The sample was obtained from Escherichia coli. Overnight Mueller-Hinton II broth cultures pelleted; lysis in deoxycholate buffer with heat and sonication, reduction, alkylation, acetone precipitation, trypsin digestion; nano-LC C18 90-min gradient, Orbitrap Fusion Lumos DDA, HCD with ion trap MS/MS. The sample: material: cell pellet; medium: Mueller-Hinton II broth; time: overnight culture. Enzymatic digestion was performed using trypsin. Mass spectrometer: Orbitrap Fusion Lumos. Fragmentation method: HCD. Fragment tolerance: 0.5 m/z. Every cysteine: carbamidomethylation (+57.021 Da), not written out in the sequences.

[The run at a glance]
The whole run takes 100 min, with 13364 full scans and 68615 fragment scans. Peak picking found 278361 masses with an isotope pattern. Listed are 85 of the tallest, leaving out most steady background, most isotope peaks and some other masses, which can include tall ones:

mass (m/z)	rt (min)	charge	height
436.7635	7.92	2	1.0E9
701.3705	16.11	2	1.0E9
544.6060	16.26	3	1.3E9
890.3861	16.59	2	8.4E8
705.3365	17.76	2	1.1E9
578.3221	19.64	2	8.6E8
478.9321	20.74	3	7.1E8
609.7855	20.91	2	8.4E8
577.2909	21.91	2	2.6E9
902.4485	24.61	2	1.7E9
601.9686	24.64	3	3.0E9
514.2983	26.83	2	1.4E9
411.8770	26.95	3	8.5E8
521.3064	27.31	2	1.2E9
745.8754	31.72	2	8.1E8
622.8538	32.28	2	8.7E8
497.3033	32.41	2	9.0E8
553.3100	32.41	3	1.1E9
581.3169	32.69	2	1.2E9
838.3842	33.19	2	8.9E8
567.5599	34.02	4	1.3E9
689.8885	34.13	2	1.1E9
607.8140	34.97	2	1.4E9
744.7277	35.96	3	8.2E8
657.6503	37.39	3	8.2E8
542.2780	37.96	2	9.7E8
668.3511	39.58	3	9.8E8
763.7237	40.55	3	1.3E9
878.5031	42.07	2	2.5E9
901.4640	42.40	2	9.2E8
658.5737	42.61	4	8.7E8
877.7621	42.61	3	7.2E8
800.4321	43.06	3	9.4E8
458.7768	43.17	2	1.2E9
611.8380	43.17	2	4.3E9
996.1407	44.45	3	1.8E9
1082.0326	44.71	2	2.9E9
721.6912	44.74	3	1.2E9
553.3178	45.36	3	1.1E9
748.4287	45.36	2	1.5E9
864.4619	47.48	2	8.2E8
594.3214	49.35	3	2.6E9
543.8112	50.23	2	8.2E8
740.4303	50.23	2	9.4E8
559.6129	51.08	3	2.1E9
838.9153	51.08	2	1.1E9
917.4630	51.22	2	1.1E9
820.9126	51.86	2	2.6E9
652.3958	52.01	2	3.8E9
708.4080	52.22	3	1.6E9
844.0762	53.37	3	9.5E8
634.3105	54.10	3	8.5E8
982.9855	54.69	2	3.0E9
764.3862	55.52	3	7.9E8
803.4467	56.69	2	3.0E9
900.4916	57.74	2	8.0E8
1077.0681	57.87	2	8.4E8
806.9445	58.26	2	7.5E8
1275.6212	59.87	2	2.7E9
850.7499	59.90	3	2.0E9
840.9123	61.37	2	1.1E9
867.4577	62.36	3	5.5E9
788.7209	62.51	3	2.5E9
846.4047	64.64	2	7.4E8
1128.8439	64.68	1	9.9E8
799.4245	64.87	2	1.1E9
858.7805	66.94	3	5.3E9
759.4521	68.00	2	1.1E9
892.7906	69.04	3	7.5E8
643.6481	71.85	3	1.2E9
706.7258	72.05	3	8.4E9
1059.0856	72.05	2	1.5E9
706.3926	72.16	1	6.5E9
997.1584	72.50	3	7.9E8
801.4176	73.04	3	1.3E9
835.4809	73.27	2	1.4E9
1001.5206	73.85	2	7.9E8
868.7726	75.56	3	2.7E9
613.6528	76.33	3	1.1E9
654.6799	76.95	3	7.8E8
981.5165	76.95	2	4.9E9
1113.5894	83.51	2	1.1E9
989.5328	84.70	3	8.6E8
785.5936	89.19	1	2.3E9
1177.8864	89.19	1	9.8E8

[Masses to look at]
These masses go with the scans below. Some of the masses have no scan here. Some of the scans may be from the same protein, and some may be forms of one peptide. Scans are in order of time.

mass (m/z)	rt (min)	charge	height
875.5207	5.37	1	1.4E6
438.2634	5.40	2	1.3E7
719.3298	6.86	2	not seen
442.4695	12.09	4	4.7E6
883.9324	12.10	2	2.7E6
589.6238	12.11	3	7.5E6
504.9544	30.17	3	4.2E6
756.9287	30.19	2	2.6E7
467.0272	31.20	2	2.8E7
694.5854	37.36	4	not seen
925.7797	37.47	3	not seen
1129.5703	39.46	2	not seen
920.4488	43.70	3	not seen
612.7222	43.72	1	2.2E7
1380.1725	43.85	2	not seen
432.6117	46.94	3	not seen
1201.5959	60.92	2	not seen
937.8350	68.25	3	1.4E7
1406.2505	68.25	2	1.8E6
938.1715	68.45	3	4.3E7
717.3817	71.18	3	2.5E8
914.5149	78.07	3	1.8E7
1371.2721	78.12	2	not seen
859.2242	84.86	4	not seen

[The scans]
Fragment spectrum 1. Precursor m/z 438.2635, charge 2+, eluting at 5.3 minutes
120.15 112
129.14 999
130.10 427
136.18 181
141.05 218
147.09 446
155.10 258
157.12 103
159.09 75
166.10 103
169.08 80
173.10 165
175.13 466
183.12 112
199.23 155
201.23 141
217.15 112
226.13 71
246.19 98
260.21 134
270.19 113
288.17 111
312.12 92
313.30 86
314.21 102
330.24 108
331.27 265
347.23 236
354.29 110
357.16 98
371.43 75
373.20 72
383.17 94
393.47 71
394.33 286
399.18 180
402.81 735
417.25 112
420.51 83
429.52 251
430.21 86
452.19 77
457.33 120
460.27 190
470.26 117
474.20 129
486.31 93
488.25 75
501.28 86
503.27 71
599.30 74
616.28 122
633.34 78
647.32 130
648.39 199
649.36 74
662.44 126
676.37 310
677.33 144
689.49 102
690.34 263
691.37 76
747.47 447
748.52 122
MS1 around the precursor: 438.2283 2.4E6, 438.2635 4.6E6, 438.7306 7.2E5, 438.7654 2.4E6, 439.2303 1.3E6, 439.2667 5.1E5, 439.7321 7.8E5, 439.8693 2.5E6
Ranked matches: {"KASEISIK": 0.99}
Source protein: Deoxyribose-phosphate aldolase (deoC, Q8XB36)
Ion assignments: y1-H2O 129.14, y7 747.47, y1 147.09, y6 676.37, precursor-H2O++ 429.52, y3 347.23, y4 460.27, b4-NH3 399.18, y6 isotope 677.33, y2 260.21, b6 616.28, y7 isotope 748.52, b3-NH3 270.19, b2-NH3 183.12, b6-NH3 599.30

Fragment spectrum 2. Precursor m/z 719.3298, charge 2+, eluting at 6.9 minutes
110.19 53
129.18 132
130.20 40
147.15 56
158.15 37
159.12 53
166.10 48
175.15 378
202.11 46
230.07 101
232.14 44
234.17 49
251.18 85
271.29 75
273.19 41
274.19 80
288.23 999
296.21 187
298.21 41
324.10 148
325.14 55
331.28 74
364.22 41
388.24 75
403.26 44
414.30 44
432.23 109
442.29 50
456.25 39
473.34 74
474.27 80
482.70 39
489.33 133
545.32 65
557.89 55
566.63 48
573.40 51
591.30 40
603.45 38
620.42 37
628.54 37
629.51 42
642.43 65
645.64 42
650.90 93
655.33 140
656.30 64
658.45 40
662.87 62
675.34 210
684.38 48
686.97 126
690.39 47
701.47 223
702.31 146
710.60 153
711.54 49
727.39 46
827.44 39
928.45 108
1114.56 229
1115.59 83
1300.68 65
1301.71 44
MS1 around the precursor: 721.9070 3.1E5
Ranked matches: {"HWGETHSEAEVR": 0.99}
Source protein: Membrane-bound lytic murein transglycosylase A (mltA, P0A936)
Ion assignments: y1 175.15, y10 1114.56, a2 296.21, precursor-H2O++ 710.60, b2 324.10, y8 928.45, y11++ 650.90, y10 isotope 1115.59, y4 474.27, y2 274.19, y11 1300.68, y10++ 557.89, Imm-W 159.12, y6 690.39, y11 isotope 1301.71, y3 403.26, y7++ 414.30, y7 827.44, y4-H2O 456.25, y5 603.45, y1-NH3 158.15

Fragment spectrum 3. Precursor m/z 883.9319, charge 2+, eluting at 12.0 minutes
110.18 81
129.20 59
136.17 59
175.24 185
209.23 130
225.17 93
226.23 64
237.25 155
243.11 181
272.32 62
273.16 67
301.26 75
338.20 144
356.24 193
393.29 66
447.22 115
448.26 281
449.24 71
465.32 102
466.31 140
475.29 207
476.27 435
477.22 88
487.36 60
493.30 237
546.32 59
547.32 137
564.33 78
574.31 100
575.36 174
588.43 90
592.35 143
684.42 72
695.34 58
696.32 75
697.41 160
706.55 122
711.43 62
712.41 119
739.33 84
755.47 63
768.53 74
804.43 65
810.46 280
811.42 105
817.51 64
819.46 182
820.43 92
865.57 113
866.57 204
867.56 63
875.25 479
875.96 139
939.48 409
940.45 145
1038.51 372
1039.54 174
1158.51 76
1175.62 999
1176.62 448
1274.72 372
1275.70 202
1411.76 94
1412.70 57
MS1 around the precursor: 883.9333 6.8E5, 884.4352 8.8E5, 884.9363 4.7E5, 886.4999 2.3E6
Ranked matches: {"QNLHVHVEASGEQYR": 0.99}
Source protein: ATP-dependent 6-phosphofructokinase isozyme 2 (pfkB, P06999)
Ion assignments: y10 1175.62, precursor-H2O++ 875.25, y10 isotope 1176.62, b4-NH3 476.27, y8 939.48, y9 1038.51, y11 1274.72, y3-H2O 448.26, y7 810.46, b4 493.30, b4-H2O 475.29, y11 isotope 1275.70, b3 356.24, y1 175.24, b2 243.11, b5-NH3 575.36, y9 isotope 1039.54, y12-H2O++ 697.41, y8 isotope 940.45, y2 or b3-H2O 338.20, b5 592.35, y3 466.31, y12++ or b13-H2O++ 706.55, b6-NH3 712.41, a4 465.32, b5-H2O 574.31, y12 1411.76, b2-H2O 225.17, y10++ 588.43, b4-NH3 isotope 477.22, y6 739.33, Imm-H 110.18, a5 564.33, y10-NH3 1158.51, b6-H2O 711.43, Imm-Y 136.17

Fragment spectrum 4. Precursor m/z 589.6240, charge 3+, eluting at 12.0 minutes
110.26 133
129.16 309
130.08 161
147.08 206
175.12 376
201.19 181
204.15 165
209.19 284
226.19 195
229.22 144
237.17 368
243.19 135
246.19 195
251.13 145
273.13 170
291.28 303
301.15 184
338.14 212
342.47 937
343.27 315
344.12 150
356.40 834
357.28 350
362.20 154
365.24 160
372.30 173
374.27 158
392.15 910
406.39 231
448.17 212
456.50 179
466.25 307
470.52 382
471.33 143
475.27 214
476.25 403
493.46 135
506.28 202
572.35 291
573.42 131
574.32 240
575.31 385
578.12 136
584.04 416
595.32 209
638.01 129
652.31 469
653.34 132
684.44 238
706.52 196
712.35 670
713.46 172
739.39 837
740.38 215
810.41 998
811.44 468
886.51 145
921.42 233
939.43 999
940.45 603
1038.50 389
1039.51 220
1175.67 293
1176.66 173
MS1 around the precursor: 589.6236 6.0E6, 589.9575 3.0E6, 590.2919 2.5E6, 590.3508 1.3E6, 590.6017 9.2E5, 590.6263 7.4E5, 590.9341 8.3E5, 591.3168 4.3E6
The same neutral mass as scan 3, at another charge and at about the same time. Shared peaks include that scan's b2, y1, y3, y6, y7, y8, y9 and y10.
Ranked matches: {"QNLHVHVEASGEQYR": 0.99}
Source protein: ATP-dependent 6-phosphofructokinase isozyme 2 (pfkB, P06999)
Ion assignments: y8 939.43, y7 810.41, y6 739.39, b6-NH3 712.35, y8 isotope 940.45, y5 652.31, y7 isotope 811.44, b4-NH3 476.25, y9 1038.50, b5-NH3 575.31, y8++ 470.52, y1 175.12, y3 466.25, y10 1175.67, b5-H2O 574.32, y8-H2O 921.42, y9 isotope 1039.51, y6 isotope 740.38, b4-H2O 475.27, y3-H2O 448.17, y2 338.14, y4 595.32, y12++ or b13-H2O++ 706.52, b2-NH3 226.19, y10 isotope 1176.66, b6-NH3 isotope 713.46, b6++ 365.24, b2 243.19, y5 isotope 653.34, y11++ 638.01

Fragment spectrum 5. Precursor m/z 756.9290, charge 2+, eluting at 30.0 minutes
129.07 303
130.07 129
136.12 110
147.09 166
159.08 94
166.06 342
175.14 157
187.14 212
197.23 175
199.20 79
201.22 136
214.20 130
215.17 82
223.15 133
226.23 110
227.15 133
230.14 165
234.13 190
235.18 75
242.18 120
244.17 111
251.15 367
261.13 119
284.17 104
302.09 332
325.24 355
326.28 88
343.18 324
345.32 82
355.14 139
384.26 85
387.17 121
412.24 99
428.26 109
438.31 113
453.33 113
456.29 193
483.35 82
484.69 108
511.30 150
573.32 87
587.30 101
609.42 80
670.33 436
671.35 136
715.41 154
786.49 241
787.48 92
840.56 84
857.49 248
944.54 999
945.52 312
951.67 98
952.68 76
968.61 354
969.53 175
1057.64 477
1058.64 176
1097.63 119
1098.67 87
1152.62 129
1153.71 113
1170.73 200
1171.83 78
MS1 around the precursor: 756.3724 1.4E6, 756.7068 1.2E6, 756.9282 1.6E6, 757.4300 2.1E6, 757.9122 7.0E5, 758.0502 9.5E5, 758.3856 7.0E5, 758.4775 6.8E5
Ranked matches: {"LTQLISAAQNQGIR": 0.99}
Source protein: a variant or close relative of ATP-dependent 6-phosphofructokinase isozyme 2 (pfkB, P06999)
Ion assignments: y9 944.54, y10 1057.64, b3-H2O 325.24, b3 343.18, y9 isotope 945.52, y8 857.49, y7 786.49, a2 187.14, y11 1170.73, b4 456.29, y10 isotope 1058.64, b2-H2O 197.23, y1 175.14, y6 715.41, b4-H2O 438.31, a4 428.26, y5 587.30, y7 isotope 787.48, b2 215.17, y3 345.32, y11 isotope 1171.83

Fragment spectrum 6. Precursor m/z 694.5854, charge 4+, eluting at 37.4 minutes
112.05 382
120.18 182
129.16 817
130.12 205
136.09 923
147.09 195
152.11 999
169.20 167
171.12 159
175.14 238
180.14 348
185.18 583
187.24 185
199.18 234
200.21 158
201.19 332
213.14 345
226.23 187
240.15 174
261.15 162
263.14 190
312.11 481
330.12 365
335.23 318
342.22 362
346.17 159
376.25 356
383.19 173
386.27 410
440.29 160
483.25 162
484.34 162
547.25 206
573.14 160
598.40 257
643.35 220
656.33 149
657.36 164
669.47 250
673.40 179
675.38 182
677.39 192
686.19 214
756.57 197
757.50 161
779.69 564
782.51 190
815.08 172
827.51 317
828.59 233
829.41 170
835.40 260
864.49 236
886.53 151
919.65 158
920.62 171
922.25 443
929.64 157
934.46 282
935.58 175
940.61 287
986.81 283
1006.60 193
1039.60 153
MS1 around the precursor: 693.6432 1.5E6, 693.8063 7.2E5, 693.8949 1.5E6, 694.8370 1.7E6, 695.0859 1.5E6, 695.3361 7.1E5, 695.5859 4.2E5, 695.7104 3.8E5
Ranked matches: {"LM(ox)DLTTLNDDDTDEKVIALCHQAK": 0.99}
Source protein: Deoxyribose-phosphate aldolase (deoC, Q8XB36)
Ion assignments: y1-H2O 129.16, b3 376.25, y7 827.51, y8 940.61, y17++ 986.81, y5 643.35, y6 756.57, y1 147.09, b6-H2O 673.40, y4 483.25, b2 261.15, y3 346.17, y16++ 929.64, y9 1039.60

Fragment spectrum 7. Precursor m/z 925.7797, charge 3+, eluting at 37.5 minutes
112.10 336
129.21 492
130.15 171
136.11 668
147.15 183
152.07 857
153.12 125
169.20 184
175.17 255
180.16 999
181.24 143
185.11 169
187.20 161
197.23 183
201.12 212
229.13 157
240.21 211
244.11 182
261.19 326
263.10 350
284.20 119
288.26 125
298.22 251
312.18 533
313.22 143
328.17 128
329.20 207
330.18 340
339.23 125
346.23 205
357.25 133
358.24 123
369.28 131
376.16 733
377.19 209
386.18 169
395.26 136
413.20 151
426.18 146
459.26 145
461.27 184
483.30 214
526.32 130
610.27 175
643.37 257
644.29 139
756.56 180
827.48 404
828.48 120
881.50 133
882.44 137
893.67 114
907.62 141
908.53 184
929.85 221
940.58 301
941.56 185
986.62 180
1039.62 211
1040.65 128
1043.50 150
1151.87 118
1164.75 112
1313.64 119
Same neutral mass as scan 6, in a different charge state and at about the same time. Shared peaks include that scan's y4, y5, y6, y7, y8, y9, y16++ and y17++.
Ranked matches: {"LM(ox)DLTTLNDDDTDEKVIALCHQAK": 0.99}
Source protein: Deoxyribose-phosphate aldolase (deoC, Q8XB36)
Ion assignments: b3 376.16, y1-H2O 129.21, y7 827.48, b2 261.19, y8 940.58, y5 643.37, y16++ 929.85, y4 483.30, y2-NH3 201.12, y9 1039.62, b3 isotope 377.19, y3-NH3 329.20, y3 346.23, y8 isotope 941.56, a4 461.27, y1 147.15, y6 756.56, y17++ 986.62, y5 isotope 644.29, y9 isotope 1040.65, y7 isotope 828.48

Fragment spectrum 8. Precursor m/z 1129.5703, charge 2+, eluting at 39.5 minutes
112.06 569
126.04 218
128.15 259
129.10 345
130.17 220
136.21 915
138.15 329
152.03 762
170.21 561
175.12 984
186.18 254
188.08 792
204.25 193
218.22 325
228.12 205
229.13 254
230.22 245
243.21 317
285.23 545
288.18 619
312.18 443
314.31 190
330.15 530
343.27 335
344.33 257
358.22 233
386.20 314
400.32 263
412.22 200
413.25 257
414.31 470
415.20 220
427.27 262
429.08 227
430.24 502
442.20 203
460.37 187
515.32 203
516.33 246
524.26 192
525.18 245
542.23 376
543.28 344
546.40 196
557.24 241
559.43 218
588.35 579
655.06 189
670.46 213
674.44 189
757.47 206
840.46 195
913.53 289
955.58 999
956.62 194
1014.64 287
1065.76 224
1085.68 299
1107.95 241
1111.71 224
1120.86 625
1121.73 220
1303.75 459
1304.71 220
Ranked matches: {"AGREPSLEDLTSQQTEVELR": 0.90}
Source protein: Transcription-repair-coupling factor (mfd, P30958)
Ion assignments: b9 955.58, y1 175.12, precursor-H2O++ 1120.86, y2 288.18, b3 285.23, b4 414.31, y11 1303.75, b2 129.10, y3-NH3 400.32, y4 516.33, y18++ 1065.76, y11 isotope 1304.71, b8 840.46, b9 isotope 956.62

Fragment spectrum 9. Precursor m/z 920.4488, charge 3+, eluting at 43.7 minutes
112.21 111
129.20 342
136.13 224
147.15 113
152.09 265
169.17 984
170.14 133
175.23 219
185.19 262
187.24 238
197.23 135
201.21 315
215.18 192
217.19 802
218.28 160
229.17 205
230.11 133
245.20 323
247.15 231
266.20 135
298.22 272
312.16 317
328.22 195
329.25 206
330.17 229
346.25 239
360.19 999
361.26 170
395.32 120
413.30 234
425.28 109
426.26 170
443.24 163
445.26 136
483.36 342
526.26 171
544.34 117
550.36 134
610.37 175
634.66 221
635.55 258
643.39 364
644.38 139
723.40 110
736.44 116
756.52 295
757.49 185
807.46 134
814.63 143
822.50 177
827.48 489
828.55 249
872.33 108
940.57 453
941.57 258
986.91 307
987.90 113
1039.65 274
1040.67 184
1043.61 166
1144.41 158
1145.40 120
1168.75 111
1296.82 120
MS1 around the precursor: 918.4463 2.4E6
Against scan 6, the neutral mass is about 15.99 Da lighter. Shared peaks include scan 6's y3, y4, y5, y6, y7, y8, y9 and y17++. Shifted by that mass: that scan's b2 to 245.20, b3 to 360.19.
Ranked matches: {"LMDLTTLNDDDTDEKVIALCHQAK": 0.99}
Source protein: Deoxyribose-phosphate aldolase (deoC, Q8XB36)
Ion assignments: b3 360.19, a2 217.19, y7 827.48, y8 940.57, y5 643.39, y4 483.36, y1-H2O 129.20, b2 245.20, y2-NH3 201.21, y17++ 986.91, y6 756.52, y9 1039.65, y8 isotope 941.57, y7 isotope 828.55, y3 346.25, y3-NH3 329.25, y3-H2O 328.22, y6 isotope 757.49, y9 isotope 1040.67, b3 isotope 361.26, y20++ 1144.41, y14++ 814.63, y5 isotope 644.38, y11 1296.82, y1 147.15

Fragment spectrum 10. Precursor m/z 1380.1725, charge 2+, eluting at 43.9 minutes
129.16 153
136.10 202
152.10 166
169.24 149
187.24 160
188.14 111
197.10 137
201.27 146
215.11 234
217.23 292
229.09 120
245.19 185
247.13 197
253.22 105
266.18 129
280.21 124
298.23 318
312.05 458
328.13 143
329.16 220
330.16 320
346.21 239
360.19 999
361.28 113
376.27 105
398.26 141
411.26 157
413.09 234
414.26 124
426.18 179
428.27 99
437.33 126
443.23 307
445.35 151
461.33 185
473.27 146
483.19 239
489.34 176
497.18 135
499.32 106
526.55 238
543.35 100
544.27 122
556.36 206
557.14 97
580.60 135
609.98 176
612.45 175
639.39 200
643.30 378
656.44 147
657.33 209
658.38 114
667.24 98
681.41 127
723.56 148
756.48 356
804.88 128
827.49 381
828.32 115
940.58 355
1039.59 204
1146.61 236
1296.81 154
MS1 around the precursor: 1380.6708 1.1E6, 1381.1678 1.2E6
Same neutral mass as scan 9, in a different charge state and at about the same time. The peaks in common include that scan's y3, y4, y5, y6, y7, y8, y9 and y11.
Ranked matches: {"LMDLTTLNDDDTDEKVIALCHQAK": 0.90}
Source protein: Deoxyribose-phosphate aldolase (deoC, Q8XB36)
Ion assignments: b3 360.19, y7 827.49, y5 643.30, y6 756.48, y8 940.58, a2 217.23, y3 346.21, y4 483.19, y3-NH3 329.16, b6-H2O 657.33, b5-H2O 556.36, y9 1039.59, b2 245.19, y11 1296.81, y1-H2O 129.16, a4 445.35, b4 473.27, y3-H2O 328.13, y7 isotope 828.32, b6-H2O isotope 658.38, b3 isotope 361.28

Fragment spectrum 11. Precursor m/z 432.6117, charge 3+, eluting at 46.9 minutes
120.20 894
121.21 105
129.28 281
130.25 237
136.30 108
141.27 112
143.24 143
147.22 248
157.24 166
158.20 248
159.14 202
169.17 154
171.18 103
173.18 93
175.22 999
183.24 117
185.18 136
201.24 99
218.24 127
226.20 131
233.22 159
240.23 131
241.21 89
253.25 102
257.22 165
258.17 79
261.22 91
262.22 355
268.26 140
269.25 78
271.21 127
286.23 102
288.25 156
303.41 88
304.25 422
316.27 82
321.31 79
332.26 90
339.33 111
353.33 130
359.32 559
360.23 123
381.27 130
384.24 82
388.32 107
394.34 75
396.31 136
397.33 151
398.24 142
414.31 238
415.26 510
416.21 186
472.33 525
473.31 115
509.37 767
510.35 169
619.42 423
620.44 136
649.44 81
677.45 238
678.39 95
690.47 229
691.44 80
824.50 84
Ranked matches: {"KPLGIPAFLAIR": 0.99}
Source protein: Non-specific ribonucleoside hydrolase RihC (rihC, Q8XA41)
Ion assignments: y1 175.22, Imm-F 120.20, b5 509.37, y3 359.32, y4 472.33, y5 619.42, b7 677.45, y6 690.47, b5 isotope 510.35, y2 288.25, y5 isotope 620.44, b4 396.31, b2 226.20, y2-NH3 271.21, y3 isotope 360.23, y4 isotope 473.31, b3 or b7++ 339.33, b7 isotope 678.39, b8 824.50, y6 isotope 691.44, b3-H2O 321.31, y7++ 394.34

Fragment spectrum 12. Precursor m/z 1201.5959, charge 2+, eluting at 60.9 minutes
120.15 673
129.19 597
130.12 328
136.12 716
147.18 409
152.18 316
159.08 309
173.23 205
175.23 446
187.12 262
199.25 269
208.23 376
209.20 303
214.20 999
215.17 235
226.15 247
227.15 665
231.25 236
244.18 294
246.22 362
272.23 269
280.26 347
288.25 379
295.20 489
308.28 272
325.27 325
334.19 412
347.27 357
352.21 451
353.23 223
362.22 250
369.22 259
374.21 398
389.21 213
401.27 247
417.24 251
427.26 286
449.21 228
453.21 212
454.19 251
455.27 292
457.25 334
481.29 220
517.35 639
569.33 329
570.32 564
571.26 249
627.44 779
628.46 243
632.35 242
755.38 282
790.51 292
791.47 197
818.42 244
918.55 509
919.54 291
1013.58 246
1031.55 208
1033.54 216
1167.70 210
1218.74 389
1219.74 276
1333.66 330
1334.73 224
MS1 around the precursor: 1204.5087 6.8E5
Ranked matches: {"QPVFDADKFWGEYSVDGLTVK with an M+1 precursor": 0.90}
Source protein: Ribosomal RNA small subunit methyltransferase C (rsmC, Q8X510)
Ion assignments: Imm-Y 136.12, Imm-F 120.15, y5 517.35, y1-H2O 129.19, b5-NH3 570.32, y1 147.18, b2-H2O 208.23, y2 246.22, y3 347.27, b5-H2O 569.33, b3 325.27, Imm-W 159.08, b4-NH3 455.27, b7-H2O 755.38, b3-NH3 308.28, b4-H2O 454.19, b5-NH3 isotope 571.26, b2 226.15, y8 818.42, y6 632.35, y11 1167.70, b9-NH3 1031.55

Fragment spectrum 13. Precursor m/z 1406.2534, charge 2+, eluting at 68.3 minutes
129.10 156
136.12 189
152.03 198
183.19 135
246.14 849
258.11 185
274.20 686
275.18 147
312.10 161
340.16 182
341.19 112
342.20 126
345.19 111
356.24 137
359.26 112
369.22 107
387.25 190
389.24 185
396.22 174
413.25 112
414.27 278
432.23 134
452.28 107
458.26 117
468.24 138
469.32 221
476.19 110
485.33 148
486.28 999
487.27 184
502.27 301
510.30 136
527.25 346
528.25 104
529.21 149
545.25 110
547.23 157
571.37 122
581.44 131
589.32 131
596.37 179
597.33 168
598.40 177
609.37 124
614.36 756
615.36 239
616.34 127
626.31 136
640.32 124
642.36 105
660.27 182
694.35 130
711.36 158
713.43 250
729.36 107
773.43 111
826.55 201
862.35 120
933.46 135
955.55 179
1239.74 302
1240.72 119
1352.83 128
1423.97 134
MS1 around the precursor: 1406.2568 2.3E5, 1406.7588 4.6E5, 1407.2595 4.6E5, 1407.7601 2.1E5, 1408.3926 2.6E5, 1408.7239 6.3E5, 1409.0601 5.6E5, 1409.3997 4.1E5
Ranked matches: {"CIIDSSGEALSAALAIGNIELVKPNQK": 0.99}
Source protein: a variant or close relative of ATP-dependent 6-phosphofructokinase isozyme 2 (pfkB, P06999)
Ion assignments: y4 486.28, a2 246.14, y5 614.36, b2 274.20, y11 1239.74, b4 502.27, y6 713.43, y5 isotope 615.36, y7 826.55, b3 387.25, y3 389.24, y4 isotope 487.27, y8 955.55, y5-H2O 596.37, y1-H2O 129.10, y2 275.18, y4-H2O 468.24, b9 933.46, y13 1423.97, b5 589.32, y12 1352.83, b5-H2O 571.37, b8 862.35, y11 isotope 1240.72, a3 359.26, b3-H2O 369.22

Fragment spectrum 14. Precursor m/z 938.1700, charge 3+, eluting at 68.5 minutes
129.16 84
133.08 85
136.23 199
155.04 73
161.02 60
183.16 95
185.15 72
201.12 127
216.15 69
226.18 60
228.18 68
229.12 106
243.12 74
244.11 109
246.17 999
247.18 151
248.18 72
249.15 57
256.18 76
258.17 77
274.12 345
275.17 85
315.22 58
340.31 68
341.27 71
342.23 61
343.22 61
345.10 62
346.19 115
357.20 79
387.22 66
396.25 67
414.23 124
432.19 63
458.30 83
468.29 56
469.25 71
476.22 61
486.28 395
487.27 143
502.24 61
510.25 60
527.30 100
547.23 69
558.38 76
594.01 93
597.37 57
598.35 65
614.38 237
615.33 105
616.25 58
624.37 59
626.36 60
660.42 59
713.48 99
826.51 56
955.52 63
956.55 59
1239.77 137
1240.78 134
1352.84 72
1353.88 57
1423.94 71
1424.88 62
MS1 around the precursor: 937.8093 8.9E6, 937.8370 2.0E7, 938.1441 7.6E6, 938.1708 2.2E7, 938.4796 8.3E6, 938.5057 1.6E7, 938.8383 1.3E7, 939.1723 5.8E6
Ranked matches: {"CIIDSSGEALSAALAIGNIELVKPNQK with an M+1 precursor": 0.85}
Source protein: a variant or close relative of ATP-dependent 6-phosphofructokinase isozyme 2 (pfkB, P06999)
Ion assignments: a2 246.17, y4 486.28, b2 274.12, y5 614.38, y4 isotope 487.27, y11 1239.77, y11 isotope 1240.78, y7++ 414.23, y4++ 244.11, y5 isotope 615.33, y6 713.48, a1 133.08, y2 275.17, y1-H2O 129.16, y6++ 357.20, y2-NH3 258.17, b2-H2O 256.18, y12 1352.84, y13 1423.94, b3 387.22, y8 955.52, y13 isotope 1424.88, b4 502.24, y12 isotope 1353.88, y5-NH3 597.37, y7 826.51, y4-H2O 468.29

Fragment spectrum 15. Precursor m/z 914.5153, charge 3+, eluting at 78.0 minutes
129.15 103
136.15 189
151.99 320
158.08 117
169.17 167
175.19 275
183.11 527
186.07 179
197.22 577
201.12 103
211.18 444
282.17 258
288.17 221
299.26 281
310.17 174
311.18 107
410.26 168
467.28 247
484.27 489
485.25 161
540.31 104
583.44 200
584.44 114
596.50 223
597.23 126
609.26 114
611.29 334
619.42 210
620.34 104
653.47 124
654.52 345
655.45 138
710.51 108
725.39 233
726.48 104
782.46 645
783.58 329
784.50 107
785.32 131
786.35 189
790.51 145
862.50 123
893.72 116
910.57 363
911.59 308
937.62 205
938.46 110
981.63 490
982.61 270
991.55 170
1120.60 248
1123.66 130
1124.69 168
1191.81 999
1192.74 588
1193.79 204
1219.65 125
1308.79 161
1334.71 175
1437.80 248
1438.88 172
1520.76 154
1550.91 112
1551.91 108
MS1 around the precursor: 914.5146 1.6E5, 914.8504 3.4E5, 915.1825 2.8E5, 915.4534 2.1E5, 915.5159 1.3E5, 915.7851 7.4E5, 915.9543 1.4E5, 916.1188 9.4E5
Ranked matches: {"NALQLLHFWNAEIPLAQGAAVPLVR": 0.99}
Source protein: Non-specific ribonucleoside hydrolase RihC (rihC, Q8XA41)
Ion assignments: y12 1191.81, y8 782.46, y12 isotope 1192.74, y10 981.63, y4 484.27, y9 910.57, y6 654.52, y8 isotope 783.58, b3 299.26, y1 175.19, y10 isotope 982.61, b3-NH3 282.17, b12 1437.80, y4-NH3 467.28, y7 725.39, y12++ 596.50, b10++ 619.42, b8 937.62, y5 583.44, b2 186.07, b12 isotope 1438.88, b4-NH3 410.26, b2-NH3 169.17, y4 isotope 485.25, b11 1308.79, b7 790.51, y6 isotope 655.45, b9 1123.66, b10-H2O 1219.65, b6 653.47, a2 or y1-NH3 158.08, b13 1550.91, b8 isotope 938.46, b13 isotope 1551.91, b12-H2O++ 710.51, y7 isotope 726.48, b5 540.31

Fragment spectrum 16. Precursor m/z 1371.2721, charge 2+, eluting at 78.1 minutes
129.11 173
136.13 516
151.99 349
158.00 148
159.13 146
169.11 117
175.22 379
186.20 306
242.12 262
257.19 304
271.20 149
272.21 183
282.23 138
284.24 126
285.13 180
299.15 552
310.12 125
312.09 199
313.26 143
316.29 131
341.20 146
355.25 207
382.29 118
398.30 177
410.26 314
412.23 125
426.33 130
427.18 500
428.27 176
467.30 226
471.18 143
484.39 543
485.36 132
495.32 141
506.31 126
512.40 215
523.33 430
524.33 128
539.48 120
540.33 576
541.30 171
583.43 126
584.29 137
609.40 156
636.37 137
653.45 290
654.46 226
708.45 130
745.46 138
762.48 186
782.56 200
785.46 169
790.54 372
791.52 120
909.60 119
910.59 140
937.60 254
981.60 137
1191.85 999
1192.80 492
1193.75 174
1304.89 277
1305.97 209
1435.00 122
The same neutral mass as scan 15, in a different charge state and at about the same time. Recurring here: that scan's y1, y4, y5, y6, y8, y9, y10 and y12.
Ranked matches: {"NALQLLHFWNAEIPLAQGAAVPLVR": 0.99}
Source protein: Non-specific ribonucleoside hydrolase RihC (rihC, Q8XA41)
Ion assignments: y12 1191.85, b5 540.33, b3 299.15, y4 484.39, b4 427.18, y12 isotope 1192.80, b5-NH3 523.33, y1 175.22, b7 790.54, b4-NH3 410.26, b2 186.20, y2-NH3 257.19, b6 653.45, y13 1304.89, b8 937.60, y4-NH3 467.30, y6 654.46, a5 512.40, y13 isotope 1305.97, y8 782.56, a7 762.48, b4 isotope 428.27, b5 isotope 541.30, a3 271.20, Imm-W 159.13, y9 910.59, b3-NH3 282.23, b6-NH3 636.37, y10 981.60, y4 isotope 485.36, y7-NH3 or y14-H2O++ 708.45, b5-NH3 isotope 524.33, y5 583.43, b7 isotope 791.52, a8 909.60, b2-NH3 169.11

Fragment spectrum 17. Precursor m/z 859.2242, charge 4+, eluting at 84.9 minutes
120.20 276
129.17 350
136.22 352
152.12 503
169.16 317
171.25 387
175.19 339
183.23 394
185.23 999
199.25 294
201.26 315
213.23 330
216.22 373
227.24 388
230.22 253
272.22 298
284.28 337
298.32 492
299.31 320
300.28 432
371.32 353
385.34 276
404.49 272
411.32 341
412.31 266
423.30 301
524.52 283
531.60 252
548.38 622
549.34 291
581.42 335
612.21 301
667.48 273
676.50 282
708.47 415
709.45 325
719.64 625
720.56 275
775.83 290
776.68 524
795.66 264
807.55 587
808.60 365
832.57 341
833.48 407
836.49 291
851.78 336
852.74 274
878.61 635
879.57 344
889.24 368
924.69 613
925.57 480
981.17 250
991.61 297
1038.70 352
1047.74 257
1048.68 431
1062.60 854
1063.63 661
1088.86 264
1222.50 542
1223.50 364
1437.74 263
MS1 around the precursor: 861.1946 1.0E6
Ranked matches: {"APEPVTLVAIGPLTNIALLLSQCPECKPYIR": 0.99}
Source protein: Non-specific ribonucleoside hydrolase RihC (rihC, Q8XA41)
Ion assignments: y8 1062.60, y8 isotope 1063.63, b9 878.61, y11++ 719.64, y4 548.38, y15++ 924.69, b8 807.55, y21++ or y9 1222.50, b3 or b6++ 298.32, b11 1048.68, b7 708.47, y14++ 889.24, b8 isotope 808.60, Imm-Y 136.22, b9 isotope 879.57, y13++ 832.57, y1 175.19, b2 169.16, b10 991.61, y6 836.49, y4 isotope 549.34, y12++ 775.83, y5 676.50, b8++ 404.49, y18++ 1088.86, y11 1437.74, y16++ or y26+++ 981.17

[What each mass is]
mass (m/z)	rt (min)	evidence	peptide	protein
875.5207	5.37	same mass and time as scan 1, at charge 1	KASEISIK	deoC
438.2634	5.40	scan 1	KASEISIK	deoC
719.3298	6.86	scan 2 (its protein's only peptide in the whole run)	HWGETHSEAEVR	mltA (rests on one peptide)
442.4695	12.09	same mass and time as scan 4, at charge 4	QNLHVHVEASGEQYR	pfkB
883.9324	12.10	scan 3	QNLHVHVEASGEQYR	pfkB
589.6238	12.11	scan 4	QNLHVHVEASGEQYR	pfkB
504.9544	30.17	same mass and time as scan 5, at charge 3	LTQLISAAQNQGIR	a variant or close relative of pfkB
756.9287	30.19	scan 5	LTQLISAAQNQGIR	a variant or close relative of pfkB
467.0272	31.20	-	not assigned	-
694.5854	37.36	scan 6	LM(ox)DLTTLNDDDTDEKVIALCHQAK	deoC
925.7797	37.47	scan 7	LM(ox)DLTTLNDDDTDEKVIALCHQAK	deoC
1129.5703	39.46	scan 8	AGREPSLEDLTSQQTEVELR	mfd
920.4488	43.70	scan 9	LMDLTTLNDDDTDEKVIALCHQAK	deoC
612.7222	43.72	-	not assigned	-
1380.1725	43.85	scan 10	LMDLTTLNDDDTDEKVIALCHQAK	deoC
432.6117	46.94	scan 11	KPLGIPAFLAIR	rihC
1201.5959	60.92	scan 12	QPVFDADKFWGEYSVDGLTVK with an M+1 precursor	rsmC
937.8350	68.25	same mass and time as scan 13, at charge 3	CIIDSSGEALSAALAIGNIELVKPNQK	a variant or close relative of pfkB
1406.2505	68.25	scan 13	CIIDSSGEALSAALAIGNIELVKPNQK	a variant or close relative of pfkB
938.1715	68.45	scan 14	CIIDSSGEALSAALAIGNIELVKPNQK with an M+1 precursor	a variant or close relative of pfkB
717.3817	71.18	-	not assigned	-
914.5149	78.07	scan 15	NALQLLHFWNAEIPLAQGAAVPLVR	rihC
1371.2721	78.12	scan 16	NALQLLHFWNAEIPLAQGAAVPLVR	rihC
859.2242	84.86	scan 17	APEPVTLVAIGPLTNIALLLSQCPECKPYIR	rihC

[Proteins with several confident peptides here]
- Scans 1, 6, 7, 9 and 10: 2 peptides of Deoxyribose-phosphate aldolase (deoC, Q8XB36). These scans cover residues 14-37 and 153-160 of its 259 residues.
- Scans 3, 4, 5, 13 and 14: 3 peptides of ATP-dependent 6-phosphofructokinase isozyme 2 (pfkB, P06999) or of its close relatives.
- Scans 11, 15, 16 and 17: 3 peptides of Non-specific ribonucleoside hydrolase RihC (rihC, Q8XA41). These scans cover residues 48-72, 97-108 and 114-144 of its 304 residues.